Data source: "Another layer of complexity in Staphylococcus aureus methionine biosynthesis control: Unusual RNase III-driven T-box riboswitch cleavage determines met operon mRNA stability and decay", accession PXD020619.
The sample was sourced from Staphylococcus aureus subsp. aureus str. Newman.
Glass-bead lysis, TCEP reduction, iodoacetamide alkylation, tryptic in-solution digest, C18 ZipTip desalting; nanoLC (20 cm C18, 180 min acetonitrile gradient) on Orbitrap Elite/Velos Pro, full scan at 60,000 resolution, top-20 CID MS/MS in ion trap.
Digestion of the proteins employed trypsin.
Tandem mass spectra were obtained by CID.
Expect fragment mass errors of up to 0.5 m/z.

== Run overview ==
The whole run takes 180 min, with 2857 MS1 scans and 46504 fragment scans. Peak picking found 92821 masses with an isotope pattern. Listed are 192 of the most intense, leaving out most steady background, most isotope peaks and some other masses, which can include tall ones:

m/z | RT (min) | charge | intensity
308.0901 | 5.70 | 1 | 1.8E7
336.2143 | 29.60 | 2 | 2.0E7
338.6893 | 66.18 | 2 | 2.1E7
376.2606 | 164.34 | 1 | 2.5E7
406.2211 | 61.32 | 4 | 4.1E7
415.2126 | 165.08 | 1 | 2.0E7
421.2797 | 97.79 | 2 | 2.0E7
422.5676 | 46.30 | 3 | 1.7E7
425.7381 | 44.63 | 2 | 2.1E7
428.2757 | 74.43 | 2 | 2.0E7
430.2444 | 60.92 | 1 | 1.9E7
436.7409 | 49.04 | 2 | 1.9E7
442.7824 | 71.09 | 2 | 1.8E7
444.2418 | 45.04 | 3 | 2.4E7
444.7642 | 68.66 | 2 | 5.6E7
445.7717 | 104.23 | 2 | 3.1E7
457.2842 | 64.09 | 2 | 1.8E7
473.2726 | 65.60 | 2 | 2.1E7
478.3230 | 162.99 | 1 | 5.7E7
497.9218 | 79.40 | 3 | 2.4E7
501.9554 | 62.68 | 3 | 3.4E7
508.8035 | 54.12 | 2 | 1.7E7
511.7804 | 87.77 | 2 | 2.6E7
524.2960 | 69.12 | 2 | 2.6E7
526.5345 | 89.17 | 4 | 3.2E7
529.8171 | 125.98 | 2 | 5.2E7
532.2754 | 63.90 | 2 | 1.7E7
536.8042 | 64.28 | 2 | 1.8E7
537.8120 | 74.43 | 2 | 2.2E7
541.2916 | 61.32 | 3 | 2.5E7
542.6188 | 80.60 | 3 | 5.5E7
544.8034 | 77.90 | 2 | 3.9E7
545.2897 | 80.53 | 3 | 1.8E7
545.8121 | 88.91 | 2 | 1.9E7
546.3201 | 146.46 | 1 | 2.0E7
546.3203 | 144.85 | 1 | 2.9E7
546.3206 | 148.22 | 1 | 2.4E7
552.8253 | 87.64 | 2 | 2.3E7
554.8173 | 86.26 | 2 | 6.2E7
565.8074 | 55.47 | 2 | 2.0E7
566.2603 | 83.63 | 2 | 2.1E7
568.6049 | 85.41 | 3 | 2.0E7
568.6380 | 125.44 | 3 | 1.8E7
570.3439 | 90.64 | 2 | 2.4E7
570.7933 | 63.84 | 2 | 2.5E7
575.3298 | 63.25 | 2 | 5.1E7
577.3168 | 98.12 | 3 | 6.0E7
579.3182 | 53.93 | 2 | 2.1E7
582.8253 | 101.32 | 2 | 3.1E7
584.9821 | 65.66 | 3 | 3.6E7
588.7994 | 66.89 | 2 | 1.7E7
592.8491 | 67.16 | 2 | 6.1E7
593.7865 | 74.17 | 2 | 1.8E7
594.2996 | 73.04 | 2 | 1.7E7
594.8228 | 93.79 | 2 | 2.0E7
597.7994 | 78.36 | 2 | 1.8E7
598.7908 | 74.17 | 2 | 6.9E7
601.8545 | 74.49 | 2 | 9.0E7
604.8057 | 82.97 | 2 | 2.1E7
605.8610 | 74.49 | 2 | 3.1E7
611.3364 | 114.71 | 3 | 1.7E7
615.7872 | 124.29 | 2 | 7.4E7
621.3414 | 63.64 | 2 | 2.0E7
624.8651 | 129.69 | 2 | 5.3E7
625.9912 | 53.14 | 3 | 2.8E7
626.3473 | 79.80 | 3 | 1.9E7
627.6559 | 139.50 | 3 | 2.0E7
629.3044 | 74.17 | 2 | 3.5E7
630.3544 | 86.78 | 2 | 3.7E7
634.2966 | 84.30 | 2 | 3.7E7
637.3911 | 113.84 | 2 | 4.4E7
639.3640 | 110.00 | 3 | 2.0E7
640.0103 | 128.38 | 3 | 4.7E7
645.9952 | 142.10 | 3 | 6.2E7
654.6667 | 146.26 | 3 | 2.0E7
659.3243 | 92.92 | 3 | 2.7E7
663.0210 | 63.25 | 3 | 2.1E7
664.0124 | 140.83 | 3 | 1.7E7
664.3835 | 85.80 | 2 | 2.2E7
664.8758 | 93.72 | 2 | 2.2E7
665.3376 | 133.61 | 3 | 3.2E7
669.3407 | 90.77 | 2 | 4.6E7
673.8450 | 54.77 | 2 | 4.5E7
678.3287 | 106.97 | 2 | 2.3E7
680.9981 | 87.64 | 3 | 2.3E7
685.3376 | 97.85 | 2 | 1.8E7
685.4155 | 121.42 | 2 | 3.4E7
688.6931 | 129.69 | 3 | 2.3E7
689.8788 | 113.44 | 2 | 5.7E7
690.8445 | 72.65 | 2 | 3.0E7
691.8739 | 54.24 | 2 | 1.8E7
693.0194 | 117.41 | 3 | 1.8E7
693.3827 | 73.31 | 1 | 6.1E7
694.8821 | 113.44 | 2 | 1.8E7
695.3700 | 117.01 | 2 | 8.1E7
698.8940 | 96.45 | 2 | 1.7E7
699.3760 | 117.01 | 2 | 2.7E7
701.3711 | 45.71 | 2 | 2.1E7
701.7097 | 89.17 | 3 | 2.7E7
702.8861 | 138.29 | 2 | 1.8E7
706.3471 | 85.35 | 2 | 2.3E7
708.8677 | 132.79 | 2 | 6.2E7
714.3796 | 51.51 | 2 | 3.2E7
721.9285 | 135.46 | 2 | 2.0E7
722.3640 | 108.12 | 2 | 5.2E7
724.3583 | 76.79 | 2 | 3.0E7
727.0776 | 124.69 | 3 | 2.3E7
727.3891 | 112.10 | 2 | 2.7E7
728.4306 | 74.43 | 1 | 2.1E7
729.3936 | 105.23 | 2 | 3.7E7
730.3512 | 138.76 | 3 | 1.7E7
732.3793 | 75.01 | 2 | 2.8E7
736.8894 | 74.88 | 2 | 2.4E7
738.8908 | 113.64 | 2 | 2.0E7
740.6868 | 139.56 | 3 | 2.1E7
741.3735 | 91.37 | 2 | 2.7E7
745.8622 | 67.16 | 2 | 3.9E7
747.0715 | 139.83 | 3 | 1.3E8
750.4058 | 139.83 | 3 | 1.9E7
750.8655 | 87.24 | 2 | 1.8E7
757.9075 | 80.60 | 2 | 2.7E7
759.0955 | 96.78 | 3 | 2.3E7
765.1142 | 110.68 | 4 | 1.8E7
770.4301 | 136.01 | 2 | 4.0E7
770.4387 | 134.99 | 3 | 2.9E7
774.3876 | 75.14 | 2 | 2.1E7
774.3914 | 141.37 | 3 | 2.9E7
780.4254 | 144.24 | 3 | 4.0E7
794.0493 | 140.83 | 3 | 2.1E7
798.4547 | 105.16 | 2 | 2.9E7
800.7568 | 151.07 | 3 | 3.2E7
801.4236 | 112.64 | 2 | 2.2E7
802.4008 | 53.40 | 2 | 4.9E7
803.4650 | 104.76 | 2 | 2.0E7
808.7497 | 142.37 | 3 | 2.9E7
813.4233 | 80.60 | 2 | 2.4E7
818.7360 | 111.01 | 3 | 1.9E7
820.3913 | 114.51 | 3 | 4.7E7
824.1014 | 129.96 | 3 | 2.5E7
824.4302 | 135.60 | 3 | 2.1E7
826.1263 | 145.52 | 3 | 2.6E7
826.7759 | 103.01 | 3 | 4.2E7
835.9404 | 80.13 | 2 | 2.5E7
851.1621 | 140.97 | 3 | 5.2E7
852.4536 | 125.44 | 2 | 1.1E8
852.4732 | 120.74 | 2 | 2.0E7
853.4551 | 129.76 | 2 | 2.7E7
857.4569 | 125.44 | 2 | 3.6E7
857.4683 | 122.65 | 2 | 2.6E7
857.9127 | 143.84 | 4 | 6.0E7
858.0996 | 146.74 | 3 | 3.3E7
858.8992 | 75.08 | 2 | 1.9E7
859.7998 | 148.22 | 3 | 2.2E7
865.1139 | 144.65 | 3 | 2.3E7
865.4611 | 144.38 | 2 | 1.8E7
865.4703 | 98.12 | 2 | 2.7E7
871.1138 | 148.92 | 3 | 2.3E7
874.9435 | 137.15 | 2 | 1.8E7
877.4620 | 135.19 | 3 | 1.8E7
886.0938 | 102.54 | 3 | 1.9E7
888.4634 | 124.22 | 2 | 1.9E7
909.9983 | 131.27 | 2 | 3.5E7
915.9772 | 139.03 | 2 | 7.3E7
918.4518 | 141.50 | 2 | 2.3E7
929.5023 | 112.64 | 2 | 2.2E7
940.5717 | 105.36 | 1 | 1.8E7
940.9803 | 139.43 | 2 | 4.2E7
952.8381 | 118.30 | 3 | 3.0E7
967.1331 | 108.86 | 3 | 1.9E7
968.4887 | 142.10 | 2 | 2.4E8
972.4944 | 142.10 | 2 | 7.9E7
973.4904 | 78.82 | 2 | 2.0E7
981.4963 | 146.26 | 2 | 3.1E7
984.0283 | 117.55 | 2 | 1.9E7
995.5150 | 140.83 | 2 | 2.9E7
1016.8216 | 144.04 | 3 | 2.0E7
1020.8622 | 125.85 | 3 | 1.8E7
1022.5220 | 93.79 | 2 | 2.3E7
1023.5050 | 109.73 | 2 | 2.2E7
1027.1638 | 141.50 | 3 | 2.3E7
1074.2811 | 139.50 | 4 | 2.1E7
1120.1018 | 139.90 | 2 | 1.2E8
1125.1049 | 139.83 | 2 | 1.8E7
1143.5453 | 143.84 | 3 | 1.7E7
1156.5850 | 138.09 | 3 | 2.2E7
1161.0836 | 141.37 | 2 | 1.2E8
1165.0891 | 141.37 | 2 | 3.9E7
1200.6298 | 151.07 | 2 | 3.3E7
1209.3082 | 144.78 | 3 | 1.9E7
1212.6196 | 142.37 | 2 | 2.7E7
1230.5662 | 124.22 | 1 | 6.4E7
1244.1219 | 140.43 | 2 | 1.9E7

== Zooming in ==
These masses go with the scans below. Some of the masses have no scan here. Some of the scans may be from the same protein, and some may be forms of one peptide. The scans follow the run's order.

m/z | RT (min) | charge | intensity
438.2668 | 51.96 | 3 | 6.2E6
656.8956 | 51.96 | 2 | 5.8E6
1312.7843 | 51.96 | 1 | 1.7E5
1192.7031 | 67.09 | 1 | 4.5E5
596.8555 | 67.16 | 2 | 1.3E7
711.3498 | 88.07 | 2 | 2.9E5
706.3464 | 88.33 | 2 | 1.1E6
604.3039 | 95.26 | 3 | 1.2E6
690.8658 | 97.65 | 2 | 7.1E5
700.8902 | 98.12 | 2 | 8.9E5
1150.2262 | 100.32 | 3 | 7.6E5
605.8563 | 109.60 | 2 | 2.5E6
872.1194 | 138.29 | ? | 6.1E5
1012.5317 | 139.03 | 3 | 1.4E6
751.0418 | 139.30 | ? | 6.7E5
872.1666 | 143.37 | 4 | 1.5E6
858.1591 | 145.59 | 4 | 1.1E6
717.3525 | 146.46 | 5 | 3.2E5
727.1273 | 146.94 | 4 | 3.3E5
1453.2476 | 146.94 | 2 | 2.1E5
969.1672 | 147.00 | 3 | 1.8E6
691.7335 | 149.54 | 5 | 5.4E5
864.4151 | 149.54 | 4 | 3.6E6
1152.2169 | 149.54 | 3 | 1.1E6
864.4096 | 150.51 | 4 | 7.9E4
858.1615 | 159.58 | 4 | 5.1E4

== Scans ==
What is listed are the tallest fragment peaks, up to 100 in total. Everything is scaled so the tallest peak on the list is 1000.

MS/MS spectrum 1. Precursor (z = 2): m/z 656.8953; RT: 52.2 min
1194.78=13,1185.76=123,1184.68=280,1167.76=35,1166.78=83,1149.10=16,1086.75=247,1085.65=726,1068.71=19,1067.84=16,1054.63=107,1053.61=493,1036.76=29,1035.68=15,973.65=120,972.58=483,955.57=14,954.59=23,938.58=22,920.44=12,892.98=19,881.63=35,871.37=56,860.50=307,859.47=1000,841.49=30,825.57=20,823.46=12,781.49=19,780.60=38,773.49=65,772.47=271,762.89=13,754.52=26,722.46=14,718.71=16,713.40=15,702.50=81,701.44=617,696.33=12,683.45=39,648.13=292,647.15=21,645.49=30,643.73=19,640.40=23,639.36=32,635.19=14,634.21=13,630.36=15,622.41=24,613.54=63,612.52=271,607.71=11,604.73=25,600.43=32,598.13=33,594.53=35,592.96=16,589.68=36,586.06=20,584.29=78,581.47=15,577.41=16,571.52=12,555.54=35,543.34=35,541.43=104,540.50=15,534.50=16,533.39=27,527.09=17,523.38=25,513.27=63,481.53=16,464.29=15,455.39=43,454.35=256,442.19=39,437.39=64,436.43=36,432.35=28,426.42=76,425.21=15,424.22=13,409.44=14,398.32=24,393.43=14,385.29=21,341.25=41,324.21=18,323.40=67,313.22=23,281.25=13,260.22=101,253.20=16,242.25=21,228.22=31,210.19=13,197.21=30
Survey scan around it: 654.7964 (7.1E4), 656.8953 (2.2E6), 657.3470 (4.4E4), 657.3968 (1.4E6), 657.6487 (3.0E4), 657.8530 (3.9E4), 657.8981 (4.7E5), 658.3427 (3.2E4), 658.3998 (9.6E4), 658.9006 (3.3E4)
Peak identities:
y2+ 260.22
y4+ 432.35
y5+ 533.39
y7+ 701.44
y8+ 772.47
y9+ 859.47
y10+ 972.58
y11+ 1085.65
y11++ 543.34
y12+ 1184.68
b2+ 228.22
b3+ 341.25
b4+ 454.35
b5+ 541.43
b6+ 612.52
b8+ 780.60
b9+ 881.63
b10+ 938.58
b11+ 1053.61
b12+ 1166.78
y2-H2O+ 242.25
y7-H2O+ 683.45
y8-H2O+ 754.52
y9-H2O+ 841.49
y10-H2O+ 954.59
b3-H2O+ 323.40
b4-H2O+ 436.43
b4-NH3+ 437.39
b5-H2O+ 523.38
b6-H2O+ 594.53
a3+ 313.22
a4+ 426.42
precursor-H2O++ 648.13
b4+ iso1 455.39
b6+ iso1 613.54
y7+ iso1 702.50
y8+ iso1 773.49
b8+ iso1 781.49
y9+ iso1 860.50
y10+ iso1 973.65
b11+ iso1 1054.63
y11+ iso1 1086.75
y12+ iso1 1185.76
Best hit: KVLISAPATGDLK
Probability correct: 0.99
Protein: Glyceraldehyde-3-phosphate dehydrogenase (gapA, P0A038)

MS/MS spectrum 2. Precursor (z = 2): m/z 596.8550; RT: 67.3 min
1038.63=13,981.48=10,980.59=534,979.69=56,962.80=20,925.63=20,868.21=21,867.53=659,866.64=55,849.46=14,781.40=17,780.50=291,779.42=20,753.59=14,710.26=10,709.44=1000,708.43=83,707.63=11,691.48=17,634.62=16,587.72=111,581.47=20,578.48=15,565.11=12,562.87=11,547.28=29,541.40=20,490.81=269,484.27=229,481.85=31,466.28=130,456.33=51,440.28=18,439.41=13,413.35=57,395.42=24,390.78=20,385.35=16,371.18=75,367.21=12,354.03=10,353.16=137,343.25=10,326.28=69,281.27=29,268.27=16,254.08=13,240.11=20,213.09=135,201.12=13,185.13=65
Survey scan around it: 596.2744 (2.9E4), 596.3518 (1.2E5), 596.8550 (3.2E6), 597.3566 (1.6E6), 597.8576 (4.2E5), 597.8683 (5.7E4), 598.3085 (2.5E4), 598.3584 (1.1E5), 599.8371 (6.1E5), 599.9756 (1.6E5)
Peak identities:
y2+ 268.27
y4+ 440.28
y7+ 709.44
y8+ 780.50
y9+ 867.53
y10+ 980.59
y10++ 490.81
y11++ 547.28
b2+ 213.09
b3+ 326.28
b4+ 413.35
b5+ 484.27
b6+ 581.47
b11+ 1038.63
y10-H2O++ 481.85
b4-H2O+ 395.42
b5-H2O+ 466.28
a2+ 185.13
a5+ 456.33
precursor-H2O++ 587.72
y7+ iso1 710.26
y8+ iso1 781.40
y10+ iso1 981.48
Best hit: VLISAPATGDLK(+8)
Probability correct: 0.99
Protein: Glyceraldehyde-3-phosphate dehydrogenase (gapA, P0A038)

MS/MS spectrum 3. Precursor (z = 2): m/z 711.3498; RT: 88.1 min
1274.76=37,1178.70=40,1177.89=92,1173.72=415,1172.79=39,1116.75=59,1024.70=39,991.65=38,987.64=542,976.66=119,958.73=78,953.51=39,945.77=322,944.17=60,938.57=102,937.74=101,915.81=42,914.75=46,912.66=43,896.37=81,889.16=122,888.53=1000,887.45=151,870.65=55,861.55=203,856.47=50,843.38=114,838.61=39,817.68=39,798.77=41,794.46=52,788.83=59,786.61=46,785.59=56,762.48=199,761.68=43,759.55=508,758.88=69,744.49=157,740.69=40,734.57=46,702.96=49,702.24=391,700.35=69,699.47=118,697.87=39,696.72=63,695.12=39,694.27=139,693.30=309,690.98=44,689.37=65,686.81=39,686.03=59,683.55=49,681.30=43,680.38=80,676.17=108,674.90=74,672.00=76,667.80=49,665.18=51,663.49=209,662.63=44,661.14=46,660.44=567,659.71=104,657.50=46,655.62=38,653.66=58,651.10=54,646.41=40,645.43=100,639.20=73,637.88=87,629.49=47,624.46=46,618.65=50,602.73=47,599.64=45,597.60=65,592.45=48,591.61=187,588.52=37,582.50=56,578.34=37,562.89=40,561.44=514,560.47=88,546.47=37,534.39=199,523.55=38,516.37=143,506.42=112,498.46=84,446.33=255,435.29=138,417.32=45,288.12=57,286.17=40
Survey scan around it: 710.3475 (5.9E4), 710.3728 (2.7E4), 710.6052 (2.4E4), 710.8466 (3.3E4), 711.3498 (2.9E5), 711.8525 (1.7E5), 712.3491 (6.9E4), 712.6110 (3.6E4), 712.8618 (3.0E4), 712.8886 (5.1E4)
Peak identities:
y4+ 446.33
y5+ 561.44
y6+ 660.44
y7+ 759.55
y8+ 888.53
y9+ 987.64
y10+ 1116.75
y11+ 1173.72
y12+ 1274.76
y12++ 637.88
b4+ 435.29
b5+ 534.39
b6+ 663.49
b7+ 762.48
b8+ 861.55
b9+ 976.66
y8-H2O+ 870.65
b4-H2O+ 417.32
b5-H2O+ 516.37
b6-H2O+ 645.43
b7-H2O+ 744.49
a5+ 506.42
precursor-H2O++ 702.24
b6-H2O+ iso1 646.41
Best hit: FTGEVEVVDGGFR(+10)
Probability correct: 0.99
Protein: Glyceraldehyde-3-phosphate dehydrogenase (gapA, P0A038)

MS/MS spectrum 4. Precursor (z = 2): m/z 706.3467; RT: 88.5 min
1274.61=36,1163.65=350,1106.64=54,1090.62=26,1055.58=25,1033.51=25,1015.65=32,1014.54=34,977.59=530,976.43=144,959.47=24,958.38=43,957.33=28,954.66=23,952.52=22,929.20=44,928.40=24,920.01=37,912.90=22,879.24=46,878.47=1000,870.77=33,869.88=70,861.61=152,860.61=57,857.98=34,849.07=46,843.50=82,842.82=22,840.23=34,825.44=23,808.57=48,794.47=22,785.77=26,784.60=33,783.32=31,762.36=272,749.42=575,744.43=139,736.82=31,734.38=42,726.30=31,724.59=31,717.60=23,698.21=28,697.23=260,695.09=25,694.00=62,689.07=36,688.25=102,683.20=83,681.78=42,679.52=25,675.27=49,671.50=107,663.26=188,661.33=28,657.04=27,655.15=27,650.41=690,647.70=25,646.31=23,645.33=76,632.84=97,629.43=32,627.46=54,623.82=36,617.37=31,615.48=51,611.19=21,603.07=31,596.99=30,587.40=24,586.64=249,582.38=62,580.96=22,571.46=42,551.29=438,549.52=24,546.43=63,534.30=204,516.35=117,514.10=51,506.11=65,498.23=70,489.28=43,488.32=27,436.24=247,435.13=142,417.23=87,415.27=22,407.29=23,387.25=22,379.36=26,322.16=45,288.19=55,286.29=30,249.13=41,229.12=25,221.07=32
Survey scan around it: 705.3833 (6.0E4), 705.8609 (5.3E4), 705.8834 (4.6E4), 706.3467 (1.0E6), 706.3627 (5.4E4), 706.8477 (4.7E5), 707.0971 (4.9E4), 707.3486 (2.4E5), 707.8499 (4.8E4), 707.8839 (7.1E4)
Compared with scan 3, the neutral mass is about 10.01 Da lighter. Recurring here: scan 3's b4+, b5+, b6+, b7+, b8+ and b9+. Moved by the same mass: scan 3's y4+ to 436.24, y5+ to 551.29, y6+ to 650.41, y7+ to 749.42, y8+ to 878.47.
Peak identities:
y2+ 322.16
y3+ 379.36
y4+ 436.24
y5+ 551.29
y6+ 650.41
y7+ 749.42
y8+ 878.47
y9+ 977.59
y10+ 1106.64
y11+ 1163.65
y12++ 632.84
b2+ 249.13
b4+ 435.13
b5+ 534.30
b6+ 663.26
b7+ 762.36
b8+ 861.61
b9+ 976.43
b10+ 1033.51
b11+ 1090.62
b3-H2O+ 288.19
b4-H2O+ 417.23
b5-H2O+ 516.35
b6-H2O+ 645.33
b7-H2O+ 744.43
b8-H2O+ 843.50
a2+ 221.07
a4+ 407.29
precursor-H2O++ 697.23
b6-H2O+ iso1 646.31
Best hit: FTGEVEVVDGGFR
Probability correct: 0.99
Protein: Glyceraldehyde-3-phosphate dehydrogenase (gapA, P0A038)

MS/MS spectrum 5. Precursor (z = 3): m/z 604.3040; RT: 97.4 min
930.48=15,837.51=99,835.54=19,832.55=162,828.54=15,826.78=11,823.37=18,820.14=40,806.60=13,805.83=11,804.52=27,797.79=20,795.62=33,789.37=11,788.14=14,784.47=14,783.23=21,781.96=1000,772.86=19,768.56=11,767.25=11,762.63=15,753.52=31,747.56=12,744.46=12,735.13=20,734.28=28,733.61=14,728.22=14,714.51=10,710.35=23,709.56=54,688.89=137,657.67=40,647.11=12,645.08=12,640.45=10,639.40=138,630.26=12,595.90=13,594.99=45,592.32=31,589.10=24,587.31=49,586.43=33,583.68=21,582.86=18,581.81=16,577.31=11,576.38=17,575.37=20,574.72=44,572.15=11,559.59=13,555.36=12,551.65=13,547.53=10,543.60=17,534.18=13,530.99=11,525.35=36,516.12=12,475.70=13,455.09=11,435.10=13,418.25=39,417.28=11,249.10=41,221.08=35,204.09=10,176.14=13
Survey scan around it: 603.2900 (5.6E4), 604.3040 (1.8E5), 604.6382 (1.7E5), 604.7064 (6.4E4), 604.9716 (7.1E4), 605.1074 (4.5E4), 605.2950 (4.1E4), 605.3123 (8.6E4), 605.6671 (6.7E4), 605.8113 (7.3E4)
Peak identities:
y10++ 525.35
y11++ 574.72
y12++ 639.40
y14++ 753.52
y15++ 781.96
y16++ 832.55
b2+ 249.10
b15++ 804.52
a2+ 221.08
Best hit: FTGEVEVVDGGFRVN(deam)GK
Probability correct: 0.30
Alternative assignments: something unlisted (0.70)
Protein: Glyceraldehyde-3-phosphate dehydrogenase (gapA, P0A038), if the peptide is right

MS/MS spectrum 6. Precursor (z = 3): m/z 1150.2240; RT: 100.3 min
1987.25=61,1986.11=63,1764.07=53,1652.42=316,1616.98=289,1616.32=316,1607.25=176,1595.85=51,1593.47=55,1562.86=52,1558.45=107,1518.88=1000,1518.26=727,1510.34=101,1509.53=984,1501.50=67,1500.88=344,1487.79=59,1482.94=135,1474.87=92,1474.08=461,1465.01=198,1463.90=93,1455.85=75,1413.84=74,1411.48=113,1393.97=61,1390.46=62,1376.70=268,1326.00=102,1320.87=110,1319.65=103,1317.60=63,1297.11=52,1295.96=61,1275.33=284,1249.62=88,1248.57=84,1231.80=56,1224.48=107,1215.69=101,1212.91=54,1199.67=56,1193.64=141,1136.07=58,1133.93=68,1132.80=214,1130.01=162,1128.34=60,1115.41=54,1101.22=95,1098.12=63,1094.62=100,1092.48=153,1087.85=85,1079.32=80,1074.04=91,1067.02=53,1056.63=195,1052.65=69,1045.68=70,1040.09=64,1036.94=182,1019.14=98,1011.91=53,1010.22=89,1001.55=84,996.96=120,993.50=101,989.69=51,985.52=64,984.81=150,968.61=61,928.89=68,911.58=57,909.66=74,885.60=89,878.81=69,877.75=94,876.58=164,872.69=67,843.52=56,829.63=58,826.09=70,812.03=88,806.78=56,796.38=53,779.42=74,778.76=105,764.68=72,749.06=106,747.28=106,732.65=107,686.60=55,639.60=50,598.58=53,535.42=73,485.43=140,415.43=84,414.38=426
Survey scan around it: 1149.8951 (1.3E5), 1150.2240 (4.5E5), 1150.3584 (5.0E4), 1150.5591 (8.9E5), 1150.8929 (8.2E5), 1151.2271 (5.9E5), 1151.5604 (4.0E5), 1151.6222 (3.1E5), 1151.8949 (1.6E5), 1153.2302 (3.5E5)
Peak identities:
y4+ 414.38
y5+ 485.43
y6+ 598.58
y10+ 1001.55
y12+ 1248.57
y13+ 1319.65
y14+ 1376.70
y15+ 1463.90
y15++ 732.65
y16+ 1562.86
y23++ 1132.80
y29+++ 996.96
b9+ 1056.63
b12+ 1413.84
b14++ 779.42
b18+ 1986.11
b18++ 993.50
b19++ 1036.94
b21++ 1101.22
b23++ 1224.48
b24++ 1275.33
b25++ 1326.00
b28++ 1482.94
b29++ 1518.26
b31++ 1616.32
y26-H2O++ 1320.87
b8-NH3+ 911.58
b16-H2O++ 885.60
b23-H2O++ 1215.69
b28-H2O++ 1474.08
b29-H2O++ 1509.53
b31-H2O++ 1607.25
b18-H2O++ or y10-NH3+ 984.81
y4+ iso1 415.43
b18+ iso1 1987.25
Best hit: TIVFN(deam)TNHQELDGSETVVSGASC(cam)TTNSLAPVAK
Probability correct: 0.45
Alternative assignments: TIVFNTN(deam)HQELDGSETVVSGASC(cam)TTNSLAPVAK (0.35); TIVFNTNHQ(deam)ELDGSETVVSGASC(cam)TTNSLAPVAK (0.10)
Positional isomers that this scan does not fully resolve.
Protein: Glyceraldehyde-3-phosphate dehydrogenase (gapA, P0A038)

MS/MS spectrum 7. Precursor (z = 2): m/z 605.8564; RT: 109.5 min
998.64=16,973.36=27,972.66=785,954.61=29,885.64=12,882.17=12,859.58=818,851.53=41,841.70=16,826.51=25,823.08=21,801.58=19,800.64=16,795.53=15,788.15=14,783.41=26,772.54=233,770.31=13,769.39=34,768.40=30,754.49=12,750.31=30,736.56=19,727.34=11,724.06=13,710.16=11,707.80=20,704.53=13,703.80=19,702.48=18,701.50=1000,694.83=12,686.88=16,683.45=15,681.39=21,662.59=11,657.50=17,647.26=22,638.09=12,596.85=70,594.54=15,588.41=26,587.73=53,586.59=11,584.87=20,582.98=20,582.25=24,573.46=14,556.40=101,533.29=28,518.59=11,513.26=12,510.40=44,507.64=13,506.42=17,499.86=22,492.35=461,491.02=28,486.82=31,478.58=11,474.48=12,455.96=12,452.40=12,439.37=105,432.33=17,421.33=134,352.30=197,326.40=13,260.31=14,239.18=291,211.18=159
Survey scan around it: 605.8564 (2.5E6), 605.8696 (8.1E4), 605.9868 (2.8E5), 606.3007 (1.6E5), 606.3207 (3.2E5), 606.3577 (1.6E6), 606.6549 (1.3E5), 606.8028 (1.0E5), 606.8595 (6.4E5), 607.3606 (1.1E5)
Against scan 1, the neutral mass is about 102.08 Da lighter. Recurring here: that scan's y5+, y7+, y8+, y9+ and y10+. Moved by the same mass: that scan's b3+ to 239.18 (b2+ here), b4+ to 352.30 (b3+ here), b5+ to 439.37 (b4+ here), b6+ to 510.40 (b5+ here).
Peak identities:
y5+ 533.29
y7+ 701.50
y8+ 772.54
y9+ 859.58
y10+ 972.66
y10++ 486.82
b2+ 239.18
b3+ 352.30
b4+ 439.37
b5+ 510.40
y10-H2O+ 954.61
b4-H2O+ 421.33
b5-H2O+ 492.35
a2+ 211.18
precursor-H2O++ 596.85
y7+ iso1 702.48
Best hit: (+26)-VLISAPATGDLK
Probability correct: 0.55
Alternative assignments: something unlisted (0.45)
Protein: Glyceraldehyde-3-phosphate dehydrogenase (gapA, P0A038), if the peptide is right

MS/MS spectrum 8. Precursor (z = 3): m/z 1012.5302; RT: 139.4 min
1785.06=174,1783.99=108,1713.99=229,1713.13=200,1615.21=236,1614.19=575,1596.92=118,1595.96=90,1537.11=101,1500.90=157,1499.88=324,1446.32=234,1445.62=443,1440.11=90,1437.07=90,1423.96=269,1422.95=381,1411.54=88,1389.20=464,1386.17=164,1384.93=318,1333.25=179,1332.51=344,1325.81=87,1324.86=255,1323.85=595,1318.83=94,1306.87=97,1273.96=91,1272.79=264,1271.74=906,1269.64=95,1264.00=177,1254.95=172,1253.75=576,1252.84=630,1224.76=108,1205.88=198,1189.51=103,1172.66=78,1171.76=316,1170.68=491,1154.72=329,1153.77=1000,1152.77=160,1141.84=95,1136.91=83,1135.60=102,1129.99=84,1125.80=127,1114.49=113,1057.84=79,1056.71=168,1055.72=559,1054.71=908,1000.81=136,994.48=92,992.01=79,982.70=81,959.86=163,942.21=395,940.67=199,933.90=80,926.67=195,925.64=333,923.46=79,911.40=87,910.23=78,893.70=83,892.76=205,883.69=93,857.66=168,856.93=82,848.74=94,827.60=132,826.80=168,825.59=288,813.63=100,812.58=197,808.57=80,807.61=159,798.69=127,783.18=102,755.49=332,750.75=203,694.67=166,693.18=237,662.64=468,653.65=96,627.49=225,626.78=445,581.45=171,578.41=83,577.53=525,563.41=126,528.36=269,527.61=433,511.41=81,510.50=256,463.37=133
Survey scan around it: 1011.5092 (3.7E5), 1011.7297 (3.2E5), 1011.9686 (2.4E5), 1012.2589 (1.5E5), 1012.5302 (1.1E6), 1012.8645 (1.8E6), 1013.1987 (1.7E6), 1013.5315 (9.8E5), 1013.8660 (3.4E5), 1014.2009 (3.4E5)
Peak identities:
y4+ 510.50
y5+ 581.45
y6+ 694.67
y7+ 825.59
y8+ 940.67
y9+ 1055.72
y10+ 1170.68
y11+ 1271.74
y12+ 1384.93
y12++ 693.18
y13+ 1499.88
y13++ 750.75
y15+ 1713.13
y15++ 856.93
y16+ 1783.99
y16++ 892.76
y17++ 942.21
y18++ 992.01
y22++ 1205.88
b6+ 755.49
b7+ 812.58
b8+ 925.64
b8++ 463.37
b9+ 1054.71
b10+ 1153.77
b10++ 577.53
b11+ 1252.84
b12+ 1323.85
b12++ 662.64
b13+ 1422.95
b14+ 1537.11
b23++ 1264.00
b24++ 1332.51
b26++ 1445.62
y14-H2O+ 1595.96
y14-NH3+ 1596.92
b12-NH3+ 1306.87
a10+ 1125.80
y14++ or y7-H2O+ 807.61
y4+ iso1 511.41
b7+ iso1 813.63
b8+ iso1 926.67
y9+ iso1 1056.71
b10+ iso1 1154.72
b11+ iso1 1253.75
y11+ iso1 1272.79
b12+ iso1 1324.86
b13+ iso1 1423.96
y13+ iso1 1500.90
y15+ iso1 1713.99
Best hit: RIQEVEGLEVVAVNDLTDDDMLAHLLK
Probability correct: 0.99
Protein: Glyceraldehyde-3-phosphate dehydrogenase (gapA, P0A038)

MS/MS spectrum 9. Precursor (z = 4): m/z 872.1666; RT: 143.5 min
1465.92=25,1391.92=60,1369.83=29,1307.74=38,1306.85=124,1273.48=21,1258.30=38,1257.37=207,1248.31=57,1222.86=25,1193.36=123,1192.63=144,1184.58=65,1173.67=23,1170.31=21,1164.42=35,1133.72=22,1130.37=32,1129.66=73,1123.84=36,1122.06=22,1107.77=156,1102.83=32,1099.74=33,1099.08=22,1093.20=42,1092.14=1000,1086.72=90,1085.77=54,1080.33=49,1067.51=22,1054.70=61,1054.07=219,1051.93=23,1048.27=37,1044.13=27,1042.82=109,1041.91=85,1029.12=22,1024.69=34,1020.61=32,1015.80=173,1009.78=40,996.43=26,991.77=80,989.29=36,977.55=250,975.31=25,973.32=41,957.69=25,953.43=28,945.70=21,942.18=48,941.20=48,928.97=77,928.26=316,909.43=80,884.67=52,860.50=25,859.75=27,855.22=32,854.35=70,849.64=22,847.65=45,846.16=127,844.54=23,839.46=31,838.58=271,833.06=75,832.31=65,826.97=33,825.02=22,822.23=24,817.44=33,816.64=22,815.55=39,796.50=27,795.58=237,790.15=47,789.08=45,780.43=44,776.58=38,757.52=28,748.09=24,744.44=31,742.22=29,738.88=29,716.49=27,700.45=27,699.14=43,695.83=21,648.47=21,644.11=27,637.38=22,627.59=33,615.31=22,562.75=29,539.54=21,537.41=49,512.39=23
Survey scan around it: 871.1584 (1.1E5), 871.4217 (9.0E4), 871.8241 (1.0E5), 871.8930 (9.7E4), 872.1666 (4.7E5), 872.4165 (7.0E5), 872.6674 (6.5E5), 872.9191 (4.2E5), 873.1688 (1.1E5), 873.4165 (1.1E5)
Peak identities:
y4+ 537.41
y18++ 1041.91
y19++ 1107.77
y21++ 1192.63
y21+++ 795.58
y22++ 1257.37
y22+++ 838.58
y23++ 1306.85
y27+++ 1015.80
y28+++ 1054.07
y29+++ 1092.14
y25+++ or b17++ 928.26
y8-H2O+ or y26+++ 977.55
Best hit: VLNDDFGLVEGLMTTIHAYTGDQNTQDAPH(cam)R
Probability correct: 0.65
Alternative assignments: something unlisted (0.35)
Protein: Glyceraldehyde-3-phosphate dehydrogenase (gapA, P0A038), if the peptide is right

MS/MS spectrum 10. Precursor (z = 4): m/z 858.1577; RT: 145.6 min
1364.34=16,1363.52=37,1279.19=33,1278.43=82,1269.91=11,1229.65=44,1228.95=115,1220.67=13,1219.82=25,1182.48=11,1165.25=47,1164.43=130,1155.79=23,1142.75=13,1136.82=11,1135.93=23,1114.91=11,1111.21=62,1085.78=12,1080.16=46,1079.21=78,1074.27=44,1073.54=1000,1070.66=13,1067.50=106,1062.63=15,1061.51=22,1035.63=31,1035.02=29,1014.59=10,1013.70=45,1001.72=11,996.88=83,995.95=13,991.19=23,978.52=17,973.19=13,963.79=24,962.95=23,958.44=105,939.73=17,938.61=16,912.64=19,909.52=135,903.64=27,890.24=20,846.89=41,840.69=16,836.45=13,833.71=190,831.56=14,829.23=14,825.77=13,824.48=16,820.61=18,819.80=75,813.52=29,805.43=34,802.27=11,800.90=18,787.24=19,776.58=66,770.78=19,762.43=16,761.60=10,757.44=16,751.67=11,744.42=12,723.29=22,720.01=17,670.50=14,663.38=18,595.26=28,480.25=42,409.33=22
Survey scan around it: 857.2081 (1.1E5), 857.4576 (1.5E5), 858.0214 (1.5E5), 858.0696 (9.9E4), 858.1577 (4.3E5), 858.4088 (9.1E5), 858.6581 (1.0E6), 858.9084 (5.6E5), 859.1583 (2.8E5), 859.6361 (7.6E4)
Peak identities:
y3+ 409.33
y4+ 480.25
y5+ 595.26
y6+ 723.29
y9+ 1067.50
y20++ 1135.93
y22++ 1228.95
y23++ 1278.43
y25++ 1363.52
y25+++ 909.52
y26+++ 958.44
y27+++ 996.88
y29+++ 1073.54
y21++ or y10-H2O+ 1164.43
Best hit: VLNDDFGLVEGLMTTIHAYTGDQN(deam)TQDAPHR
Probability correct: 0.25
Alternative assignments: VLN(deam)DDFGLVEGLMTTIHAYTGDQNTQDAPHR (0.15); VLNDDFGLVEGLMTTIHAYTGDQ(deam)NTQDAPHR (0.10); VLNDDFGLVEGLMTTIHAYTGDQNTQDAPHR at M+1 (0.05); something unlisted (0.45)
Protein: Glyceraldehyde-3-phosphate dehydrogenase (gapA, P0A038), if the peptide is right

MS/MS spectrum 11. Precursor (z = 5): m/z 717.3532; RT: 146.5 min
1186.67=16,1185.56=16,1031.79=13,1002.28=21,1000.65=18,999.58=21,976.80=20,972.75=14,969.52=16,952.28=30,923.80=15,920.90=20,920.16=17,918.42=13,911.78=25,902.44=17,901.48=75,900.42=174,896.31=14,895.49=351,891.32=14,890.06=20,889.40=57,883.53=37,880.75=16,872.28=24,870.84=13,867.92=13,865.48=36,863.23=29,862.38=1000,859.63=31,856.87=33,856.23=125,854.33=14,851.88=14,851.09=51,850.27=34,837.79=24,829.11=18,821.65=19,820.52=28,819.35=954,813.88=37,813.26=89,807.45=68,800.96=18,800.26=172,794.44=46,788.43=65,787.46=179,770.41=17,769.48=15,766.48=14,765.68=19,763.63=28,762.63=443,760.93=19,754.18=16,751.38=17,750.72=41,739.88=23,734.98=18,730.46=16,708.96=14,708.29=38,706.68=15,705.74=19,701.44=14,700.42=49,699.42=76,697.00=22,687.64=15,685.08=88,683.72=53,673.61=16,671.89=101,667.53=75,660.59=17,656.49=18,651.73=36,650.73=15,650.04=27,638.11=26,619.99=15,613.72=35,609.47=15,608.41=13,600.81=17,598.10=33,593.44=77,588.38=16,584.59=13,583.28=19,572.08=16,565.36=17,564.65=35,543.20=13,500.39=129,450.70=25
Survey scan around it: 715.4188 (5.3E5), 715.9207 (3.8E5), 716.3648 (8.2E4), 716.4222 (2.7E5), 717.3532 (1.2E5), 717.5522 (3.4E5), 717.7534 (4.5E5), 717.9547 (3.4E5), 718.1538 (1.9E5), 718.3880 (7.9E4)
Peak identities:
y18+++ 685.08
y20+++ 762.63
y21+++ 800.26
y22+++ 819.35
y23+++ 862.38
y24+++ 895.49
b7+ 787.46
b8+ 900.42
b9+ 999.58
b9++ 500.39
y22-H2O+++ 813.26
y23-H2O+++ 856.23
b7+ iso1 788.43
b8+ iso1 901.48
Best hit: (+26)-VLNDDFGLVEGLMTTIHAYTGDQNTQDAPHRK
Probability correct: 0.80
Alternative assignments: something unlisted (0.20)
Protein: Glyceraldehyde-3-phosphate dehydrogenase (gapA, P0A038), if the peptide is right

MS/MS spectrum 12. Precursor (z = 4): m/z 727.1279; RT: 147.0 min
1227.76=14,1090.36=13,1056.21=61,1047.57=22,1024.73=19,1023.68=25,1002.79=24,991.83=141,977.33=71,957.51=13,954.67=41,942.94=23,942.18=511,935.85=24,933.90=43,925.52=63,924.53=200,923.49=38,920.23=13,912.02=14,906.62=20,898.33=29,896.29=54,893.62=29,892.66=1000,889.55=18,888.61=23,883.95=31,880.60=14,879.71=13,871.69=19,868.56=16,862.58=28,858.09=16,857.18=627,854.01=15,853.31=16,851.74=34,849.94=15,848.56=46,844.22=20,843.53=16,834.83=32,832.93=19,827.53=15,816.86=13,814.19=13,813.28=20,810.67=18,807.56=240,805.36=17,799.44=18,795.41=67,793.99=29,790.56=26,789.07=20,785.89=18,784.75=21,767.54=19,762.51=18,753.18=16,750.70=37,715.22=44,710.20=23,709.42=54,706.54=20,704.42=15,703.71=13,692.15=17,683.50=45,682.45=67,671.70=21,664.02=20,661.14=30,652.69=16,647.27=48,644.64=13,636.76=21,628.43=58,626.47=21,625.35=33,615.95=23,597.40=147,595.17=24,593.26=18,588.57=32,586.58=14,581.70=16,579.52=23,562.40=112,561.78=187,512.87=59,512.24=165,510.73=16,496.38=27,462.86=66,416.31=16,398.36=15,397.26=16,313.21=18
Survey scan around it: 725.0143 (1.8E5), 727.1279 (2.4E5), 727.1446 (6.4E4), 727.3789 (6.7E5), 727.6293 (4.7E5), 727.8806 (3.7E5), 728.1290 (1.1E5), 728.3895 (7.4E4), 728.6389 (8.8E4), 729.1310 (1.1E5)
Compared with scan 8, the neutral mass is about 130.09 Da lighter. Shared peaks include that scan's y15++, y16++, y17++ and y18++. Shifted by that mass: scan 8's b6+ to 625.35 (b5+ here), b7+ to 682.45 (b6+ here), b8+ to 795.41 (b7+ here), b9+ to 924.53 (b8+ here), b10+ to 1023.68 (b9+ here).
Peak identities:
y15++ 857.18
y16++ 892.66
y17++ 942.18
y18++ 991.83
y19++ 1056.21
b4+ 496.38
b5+ 625.35
b6+ 682.45
b7+ 795.41
b8+ 924.53
b9+ 1023.68
b9++ 512.24
b10++ 561.78
a5+ or b11++ 597.40
y14++ or y7-H2O+ 807.56
b8+ iso1 925.52
b9+ iso1 1024.73
Best hit: (+26)-IQEVEGLEVVAVNDLTDDDMLAHLLK
Probability correct: 0.85
Alternative assignments: something unlisted (0.15)
Protein: Glyceraldehyde-3-phosphate dehydrogenase (gapA, P0A038)

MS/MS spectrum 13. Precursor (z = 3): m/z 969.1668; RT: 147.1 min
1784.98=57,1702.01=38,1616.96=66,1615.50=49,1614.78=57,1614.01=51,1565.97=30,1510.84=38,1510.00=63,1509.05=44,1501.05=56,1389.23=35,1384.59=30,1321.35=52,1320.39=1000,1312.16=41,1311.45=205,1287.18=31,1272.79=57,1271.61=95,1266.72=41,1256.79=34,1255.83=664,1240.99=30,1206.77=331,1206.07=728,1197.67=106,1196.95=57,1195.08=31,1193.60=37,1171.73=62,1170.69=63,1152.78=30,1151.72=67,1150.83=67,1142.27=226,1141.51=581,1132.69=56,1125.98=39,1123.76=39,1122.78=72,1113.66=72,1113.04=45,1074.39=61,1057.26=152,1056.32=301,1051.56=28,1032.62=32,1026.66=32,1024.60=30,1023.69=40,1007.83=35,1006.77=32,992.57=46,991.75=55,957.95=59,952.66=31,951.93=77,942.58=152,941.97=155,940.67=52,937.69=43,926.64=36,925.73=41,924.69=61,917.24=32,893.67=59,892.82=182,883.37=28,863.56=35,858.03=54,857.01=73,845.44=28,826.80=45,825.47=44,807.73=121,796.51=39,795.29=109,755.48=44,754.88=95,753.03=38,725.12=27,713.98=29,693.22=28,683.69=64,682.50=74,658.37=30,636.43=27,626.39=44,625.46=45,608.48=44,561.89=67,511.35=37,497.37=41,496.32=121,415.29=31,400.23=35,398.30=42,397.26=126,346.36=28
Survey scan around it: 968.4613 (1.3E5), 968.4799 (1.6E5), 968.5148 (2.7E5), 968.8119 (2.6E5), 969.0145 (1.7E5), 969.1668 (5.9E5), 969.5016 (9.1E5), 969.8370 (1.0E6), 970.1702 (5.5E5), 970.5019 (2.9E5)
The same neutral mass as scan 12, at another charge and at about the same time. Shared peaks include that scan's b7+, b8+, b9+, y15++, y16++, y17++, y18++ and y19++.
Peak identities:
y7+ 825.47
y8+ 940.67
y10+ 1170.69
y11+ 1271.61
y14++ 807.73
y15++ 857.01
y16++ 892.82
y17++ 941.97
y18++ 991.75
y19++ 1056.32
y21++ 1141.51
y22++ 1206.07
b3+ 397.26
b4+ 496.32
b5+ 625.46
b6+ 682.50
b7+ 795.29
b8+ 924.69
b9+ 1023.69
b10+ 1122.78
b11+ 1193.60
b3+ iso1 398.30
b4+ iso1 497.37
b8+ iso1 925.73
b9+ iso1 1024.60
b10+ iso1 1123.76
y11+ iso1 1272.79
Best hit: (+26)-IQEVEGLEVVAVNDLTDDDMLAHLLK
Probability correct: 0.90
Protein: Glyceraldehyde-3-phosphate dehydrogenase (gapA, P0A038)

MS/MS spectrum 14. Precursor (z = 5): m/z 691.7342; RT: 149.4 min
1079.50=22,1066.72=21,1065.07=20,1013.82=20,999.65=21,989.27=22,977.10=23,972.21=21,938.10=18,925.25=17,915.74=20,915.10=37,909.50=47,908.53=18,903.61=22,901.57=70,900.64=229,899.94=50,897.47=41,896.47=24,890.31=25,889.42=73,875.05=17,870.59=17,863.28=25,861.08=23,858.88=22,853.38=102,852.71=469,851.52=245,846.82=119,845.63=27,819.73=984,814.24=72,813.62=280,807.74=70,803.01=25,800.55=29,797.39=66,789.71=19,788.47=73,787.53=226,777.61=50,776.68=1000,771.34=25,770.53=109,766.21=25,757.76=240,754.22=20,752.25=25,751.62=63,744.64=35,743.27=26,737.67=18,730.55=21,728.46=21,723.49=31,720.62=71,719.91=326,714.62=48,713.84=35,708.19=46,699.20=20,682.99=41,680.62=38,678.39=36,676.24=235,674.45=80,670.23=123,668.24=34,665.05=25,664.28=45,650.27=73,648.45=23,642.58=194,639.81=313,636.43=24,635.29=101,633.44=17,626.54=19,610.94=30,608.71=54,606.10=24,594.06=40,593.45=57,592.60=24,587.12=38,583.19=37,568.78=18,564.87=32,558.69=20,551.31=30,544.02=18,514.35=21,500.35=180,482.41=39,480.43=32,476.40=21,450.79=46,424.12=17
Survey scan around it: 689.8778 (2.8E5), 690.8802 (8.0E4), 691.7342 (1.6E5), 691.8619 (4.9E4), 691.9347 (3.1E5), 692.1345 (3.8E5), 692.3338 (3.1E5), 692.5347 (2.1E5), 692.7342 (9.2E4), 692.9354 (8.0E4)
Peak identities:
y17+++ 642.58
y18+++ 676.24
y19+++ 719.91
y20+++ 757.76
y21+++ 776.68
y22+++ 819.73
y23+++ 852.71
b5+ 583.19
b8+ 900.64
b9+ 999.65
b9++ 500.35
y12++ or y18-H2O+++ 670.23
y21-H2O+++ or b7-NH3+ 770.53
y14++ or b7+ 787.53
b8+ iso1 901.57
Best hit: (+26)-VLNDDFGLVEGLMTTIHAYTGDQNTQDAPHR
Probability correct: 0.85
Alternative assignments: something unlisted (0.15)
Protein: Glyceraldehyde-3-phosphate dehydrogenase (gapA, P0A038)

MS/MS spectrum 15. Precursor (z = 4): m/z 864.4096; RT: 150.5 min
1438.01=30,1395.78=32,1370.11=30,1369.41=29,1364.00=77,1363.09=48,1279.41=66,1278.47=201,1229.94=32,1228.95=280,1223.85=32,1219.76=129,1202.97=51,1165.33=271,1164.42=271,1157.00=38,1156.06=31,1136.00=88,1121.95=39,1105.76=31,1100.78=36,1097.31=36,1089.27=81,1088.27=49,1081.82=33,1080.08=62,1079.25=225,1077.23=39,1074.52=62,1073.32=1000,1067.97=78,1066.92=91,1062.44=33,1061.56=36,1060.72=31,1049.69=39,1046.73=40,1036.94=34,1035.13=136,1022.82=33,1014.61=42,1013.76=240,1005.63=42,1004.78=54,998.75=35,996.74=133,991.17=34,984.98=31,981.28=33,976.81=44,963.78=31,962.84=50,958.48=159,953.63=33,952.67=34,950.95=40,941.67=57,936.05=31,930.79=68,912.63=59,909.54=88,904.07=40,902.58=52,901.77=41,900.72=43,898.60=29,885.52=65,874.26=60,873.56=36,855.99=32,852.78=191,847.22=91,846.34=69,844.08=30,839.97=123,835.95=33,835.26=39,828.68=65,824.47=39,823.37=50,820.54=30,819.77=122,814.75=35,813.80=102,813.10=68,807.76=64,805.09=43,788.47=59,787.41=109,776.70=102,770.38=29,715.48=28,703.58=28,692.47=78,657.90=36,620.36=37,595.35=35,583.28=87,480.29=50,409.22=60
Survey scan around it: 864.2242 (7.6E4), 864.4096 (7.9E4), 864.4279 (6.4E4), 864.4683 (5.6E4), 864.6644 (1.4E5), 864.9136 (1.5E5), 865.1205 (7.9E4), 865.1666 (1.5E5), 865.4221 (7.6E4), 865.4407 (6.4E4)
Same neutral mass as scan 14, at another charge. Shared peaks include scan 14's b5+, y21+++, y22+++ and y23+++.
Peak identities:
y3+ 409.22
y4+ 480.29
y5+ 595.35
y18++ 1013.76
y19++ 1079.25
y20++ 1136.00
y21+++ 776.70
y22++ 1228.95
y22+++ 819.77
y23++ 1278.47
y23+++ 852.78
y25+++ 909.54
y26+++ 958.48
y27+++ 996.74
y28+++ 1035.13
y29+++ 1073.32
b5+ 583.28
b7+ 787.41
y22-H2O++ 1219.76
y21++ or y10-NH3+ 1164.42
b7+ iso1 788.47
Best hit: (+26)-VLNDDFGLVEGLMTTIHAYTGDQNTQDAPHR
Probability correct: 0.75
Alternative assignments: something unlisted (0.25)
Protein: Glyceraldehyde-3-phosphate dehydrogenase (gapA, P0A038), if the peptide is right

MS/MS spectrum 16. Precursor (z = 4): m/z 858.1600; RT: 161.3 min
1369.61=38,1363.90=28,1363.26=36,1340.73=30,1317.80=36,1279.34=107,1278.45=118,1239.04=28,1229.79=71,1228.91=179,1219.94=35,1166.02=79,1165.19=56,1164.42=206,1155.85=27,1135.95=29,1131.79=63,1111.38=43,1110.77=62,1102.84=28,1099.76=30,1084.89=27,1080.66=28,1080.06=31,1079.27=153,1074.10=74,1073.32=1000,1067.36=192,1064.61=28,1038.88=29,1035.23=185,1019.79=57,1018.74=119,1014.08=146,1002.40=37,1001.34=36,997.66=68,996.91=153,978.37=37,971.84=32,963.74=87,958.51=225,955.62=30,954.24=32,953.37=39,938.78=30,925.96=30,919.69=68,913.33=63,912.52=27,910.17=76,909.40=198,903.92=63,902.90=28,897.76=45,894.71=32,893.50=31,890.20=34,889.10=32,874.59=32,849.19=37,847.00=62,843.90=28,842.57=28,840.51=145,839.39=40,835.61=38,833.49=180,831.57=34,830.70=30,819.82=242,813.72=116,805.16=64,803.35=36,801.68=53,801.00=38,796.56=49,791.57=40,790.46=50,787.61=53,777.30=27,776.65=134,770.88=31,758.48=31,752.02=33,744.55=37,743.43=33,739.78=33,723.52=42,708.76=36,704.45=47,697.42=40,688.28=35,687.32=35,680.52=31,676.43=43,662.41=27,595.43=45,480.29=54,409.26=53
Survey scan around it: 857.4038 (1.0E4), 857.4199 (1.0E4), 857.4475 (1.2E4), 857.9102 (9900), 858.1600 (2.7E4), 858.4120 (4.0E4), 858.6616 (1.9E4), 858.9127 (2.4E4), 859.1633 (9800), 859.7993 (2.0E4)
Peak identities:
y3+ 409.26
y4+ 480.29
y5+ 595.43
y19++ 1079.27
y21+++ 776.65
y22++ 1228.91
y22+++ 819.82
y23++ 1278.45
y25+++ 909.40
y26+++ 958.51
y27+++ 996.91
y28+++ 1035.23
y29+++ 1073.32
b6+ 704.45
y22-H2O+++ or y22-NH3+++ 813.72
y21++ or y10-NH3+ 1164.42
Best hit: VLNDDFGLVEGLMTTIHAYTGDQNTQDAPHR at M+1
Probability correct: 0.40
Alternative assignments: VLNDDFGLVEGLMTTIHAYTGDQN(deam)TQDAPHR (0.25); VLNDDFGLVEGLMTTIHAYTGDQ(deam)NTQDAPHR (0.15); something unlisted (0.20)
Protein: Glyceraldehyde-3-phosphate dehydrogenase (gapA, P0A038)

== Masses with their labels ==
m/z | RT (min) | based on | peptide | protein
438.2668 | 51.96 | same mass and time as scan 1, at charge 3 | KVLISAPATGDLK | gapA
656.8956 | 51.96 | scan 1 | KVLISAPATGDLK | gapA
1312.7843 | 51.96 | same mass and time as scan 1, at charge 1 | KVLISAPATGDLK | gapA
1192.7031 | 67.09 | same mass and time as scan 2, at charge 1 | VLISAPATGDLK(+8) | gapA
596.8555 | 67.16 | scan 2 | VLISAPATGDLK(+8) | gapA
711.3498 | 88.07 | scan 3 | FTGEVEVVDGGFR(+10) | gapA
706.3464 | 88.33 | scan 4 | FTGEVEVVDGGFR | gapA
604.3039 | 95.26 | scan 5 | FTGEVEVVDGGFRVN(deam)GK (only a guess) | gapA, if the peptide is right
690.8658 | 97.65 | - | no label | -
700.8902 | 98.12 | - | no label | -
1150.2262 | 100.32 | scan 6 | TIVFN(deam)TNHQELDGSETVVSGASC(cam)TTNSLAPVAK (site uncertain) | gapA
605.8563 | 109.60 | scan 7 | (+26)-VLISAPATGDLK (uncertain) | gapA, if the peptide is right
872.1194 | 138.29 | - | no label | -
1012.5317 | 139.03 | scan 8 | RIQEVEGLEVVAVNDLTDDDMLAHLLK | gapA
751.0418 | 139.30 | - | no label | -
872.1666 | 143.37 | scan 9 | VLNDDFGLVEGLMTTIHAYTGDQNTQDAPH(cam)R (uncertain) | gapA, if the peptide is right
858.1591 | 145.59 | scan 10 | VLNDDFGLVEGLMTTIHAYTGDQN(deam)TQDAPHR (only a guess) | gapA, if the peptide is right
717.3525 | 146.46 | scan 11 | (+26)-VLNDDFGLVEGLMTTIHAYTGDQNTQDAPHRK (uncertain) | gapA, if the peptide is right
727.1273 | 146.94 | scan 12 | (+26)-IQEVEGLEVVAVNDLTDDDMLAHLLK | gapA
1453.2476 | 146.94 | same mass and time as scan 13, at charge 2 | (+26)-IQEVEGLEVVAVNDLTDDDMLAHLLK | gapA
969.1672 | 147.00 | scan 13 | (+26)-IQEVEGLEVVAVNDLTDDDMLAHLLK | gapA
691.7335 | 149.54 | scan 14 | (+26)-VLNDDFGLVEGLMTTIHAYTGDQNTQDAPHR | gapA
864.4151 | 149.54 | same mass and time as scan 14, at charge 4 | (+26)-VLNDDFGLVEGLMTTIHAYTGDQNTQDAPHR | gapA
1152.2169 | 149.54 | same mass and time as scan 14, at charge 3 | (+26)-VLNDDFGLVEGLMTTIHAYTGDQNTQDAPHR | gapA
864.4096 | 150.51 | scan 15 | (+26)-VLNDDFGLVEGLMTTIHAYTGDQNTQDAPHR (uncertain) | gapA, if the peptide is right
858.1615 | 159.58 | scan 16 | VLNDDFGLVEGLMTTIHAYTGDQNTQDAPHR at M+1 (modification uncertain) | gapA

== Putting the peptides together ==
- Scans 1, 2, 3, 4, 6, 8, 12, 13, 14 and 16: 7 peptides of Glyceraldehyde-3-phosphate dehydrogenase (gapA, P0A038). These scans cover residues 20-46, 54-66 and 116-192 of its 336 residues. Scans 5, 7, 9, 10, 11 and 15 may belong here too.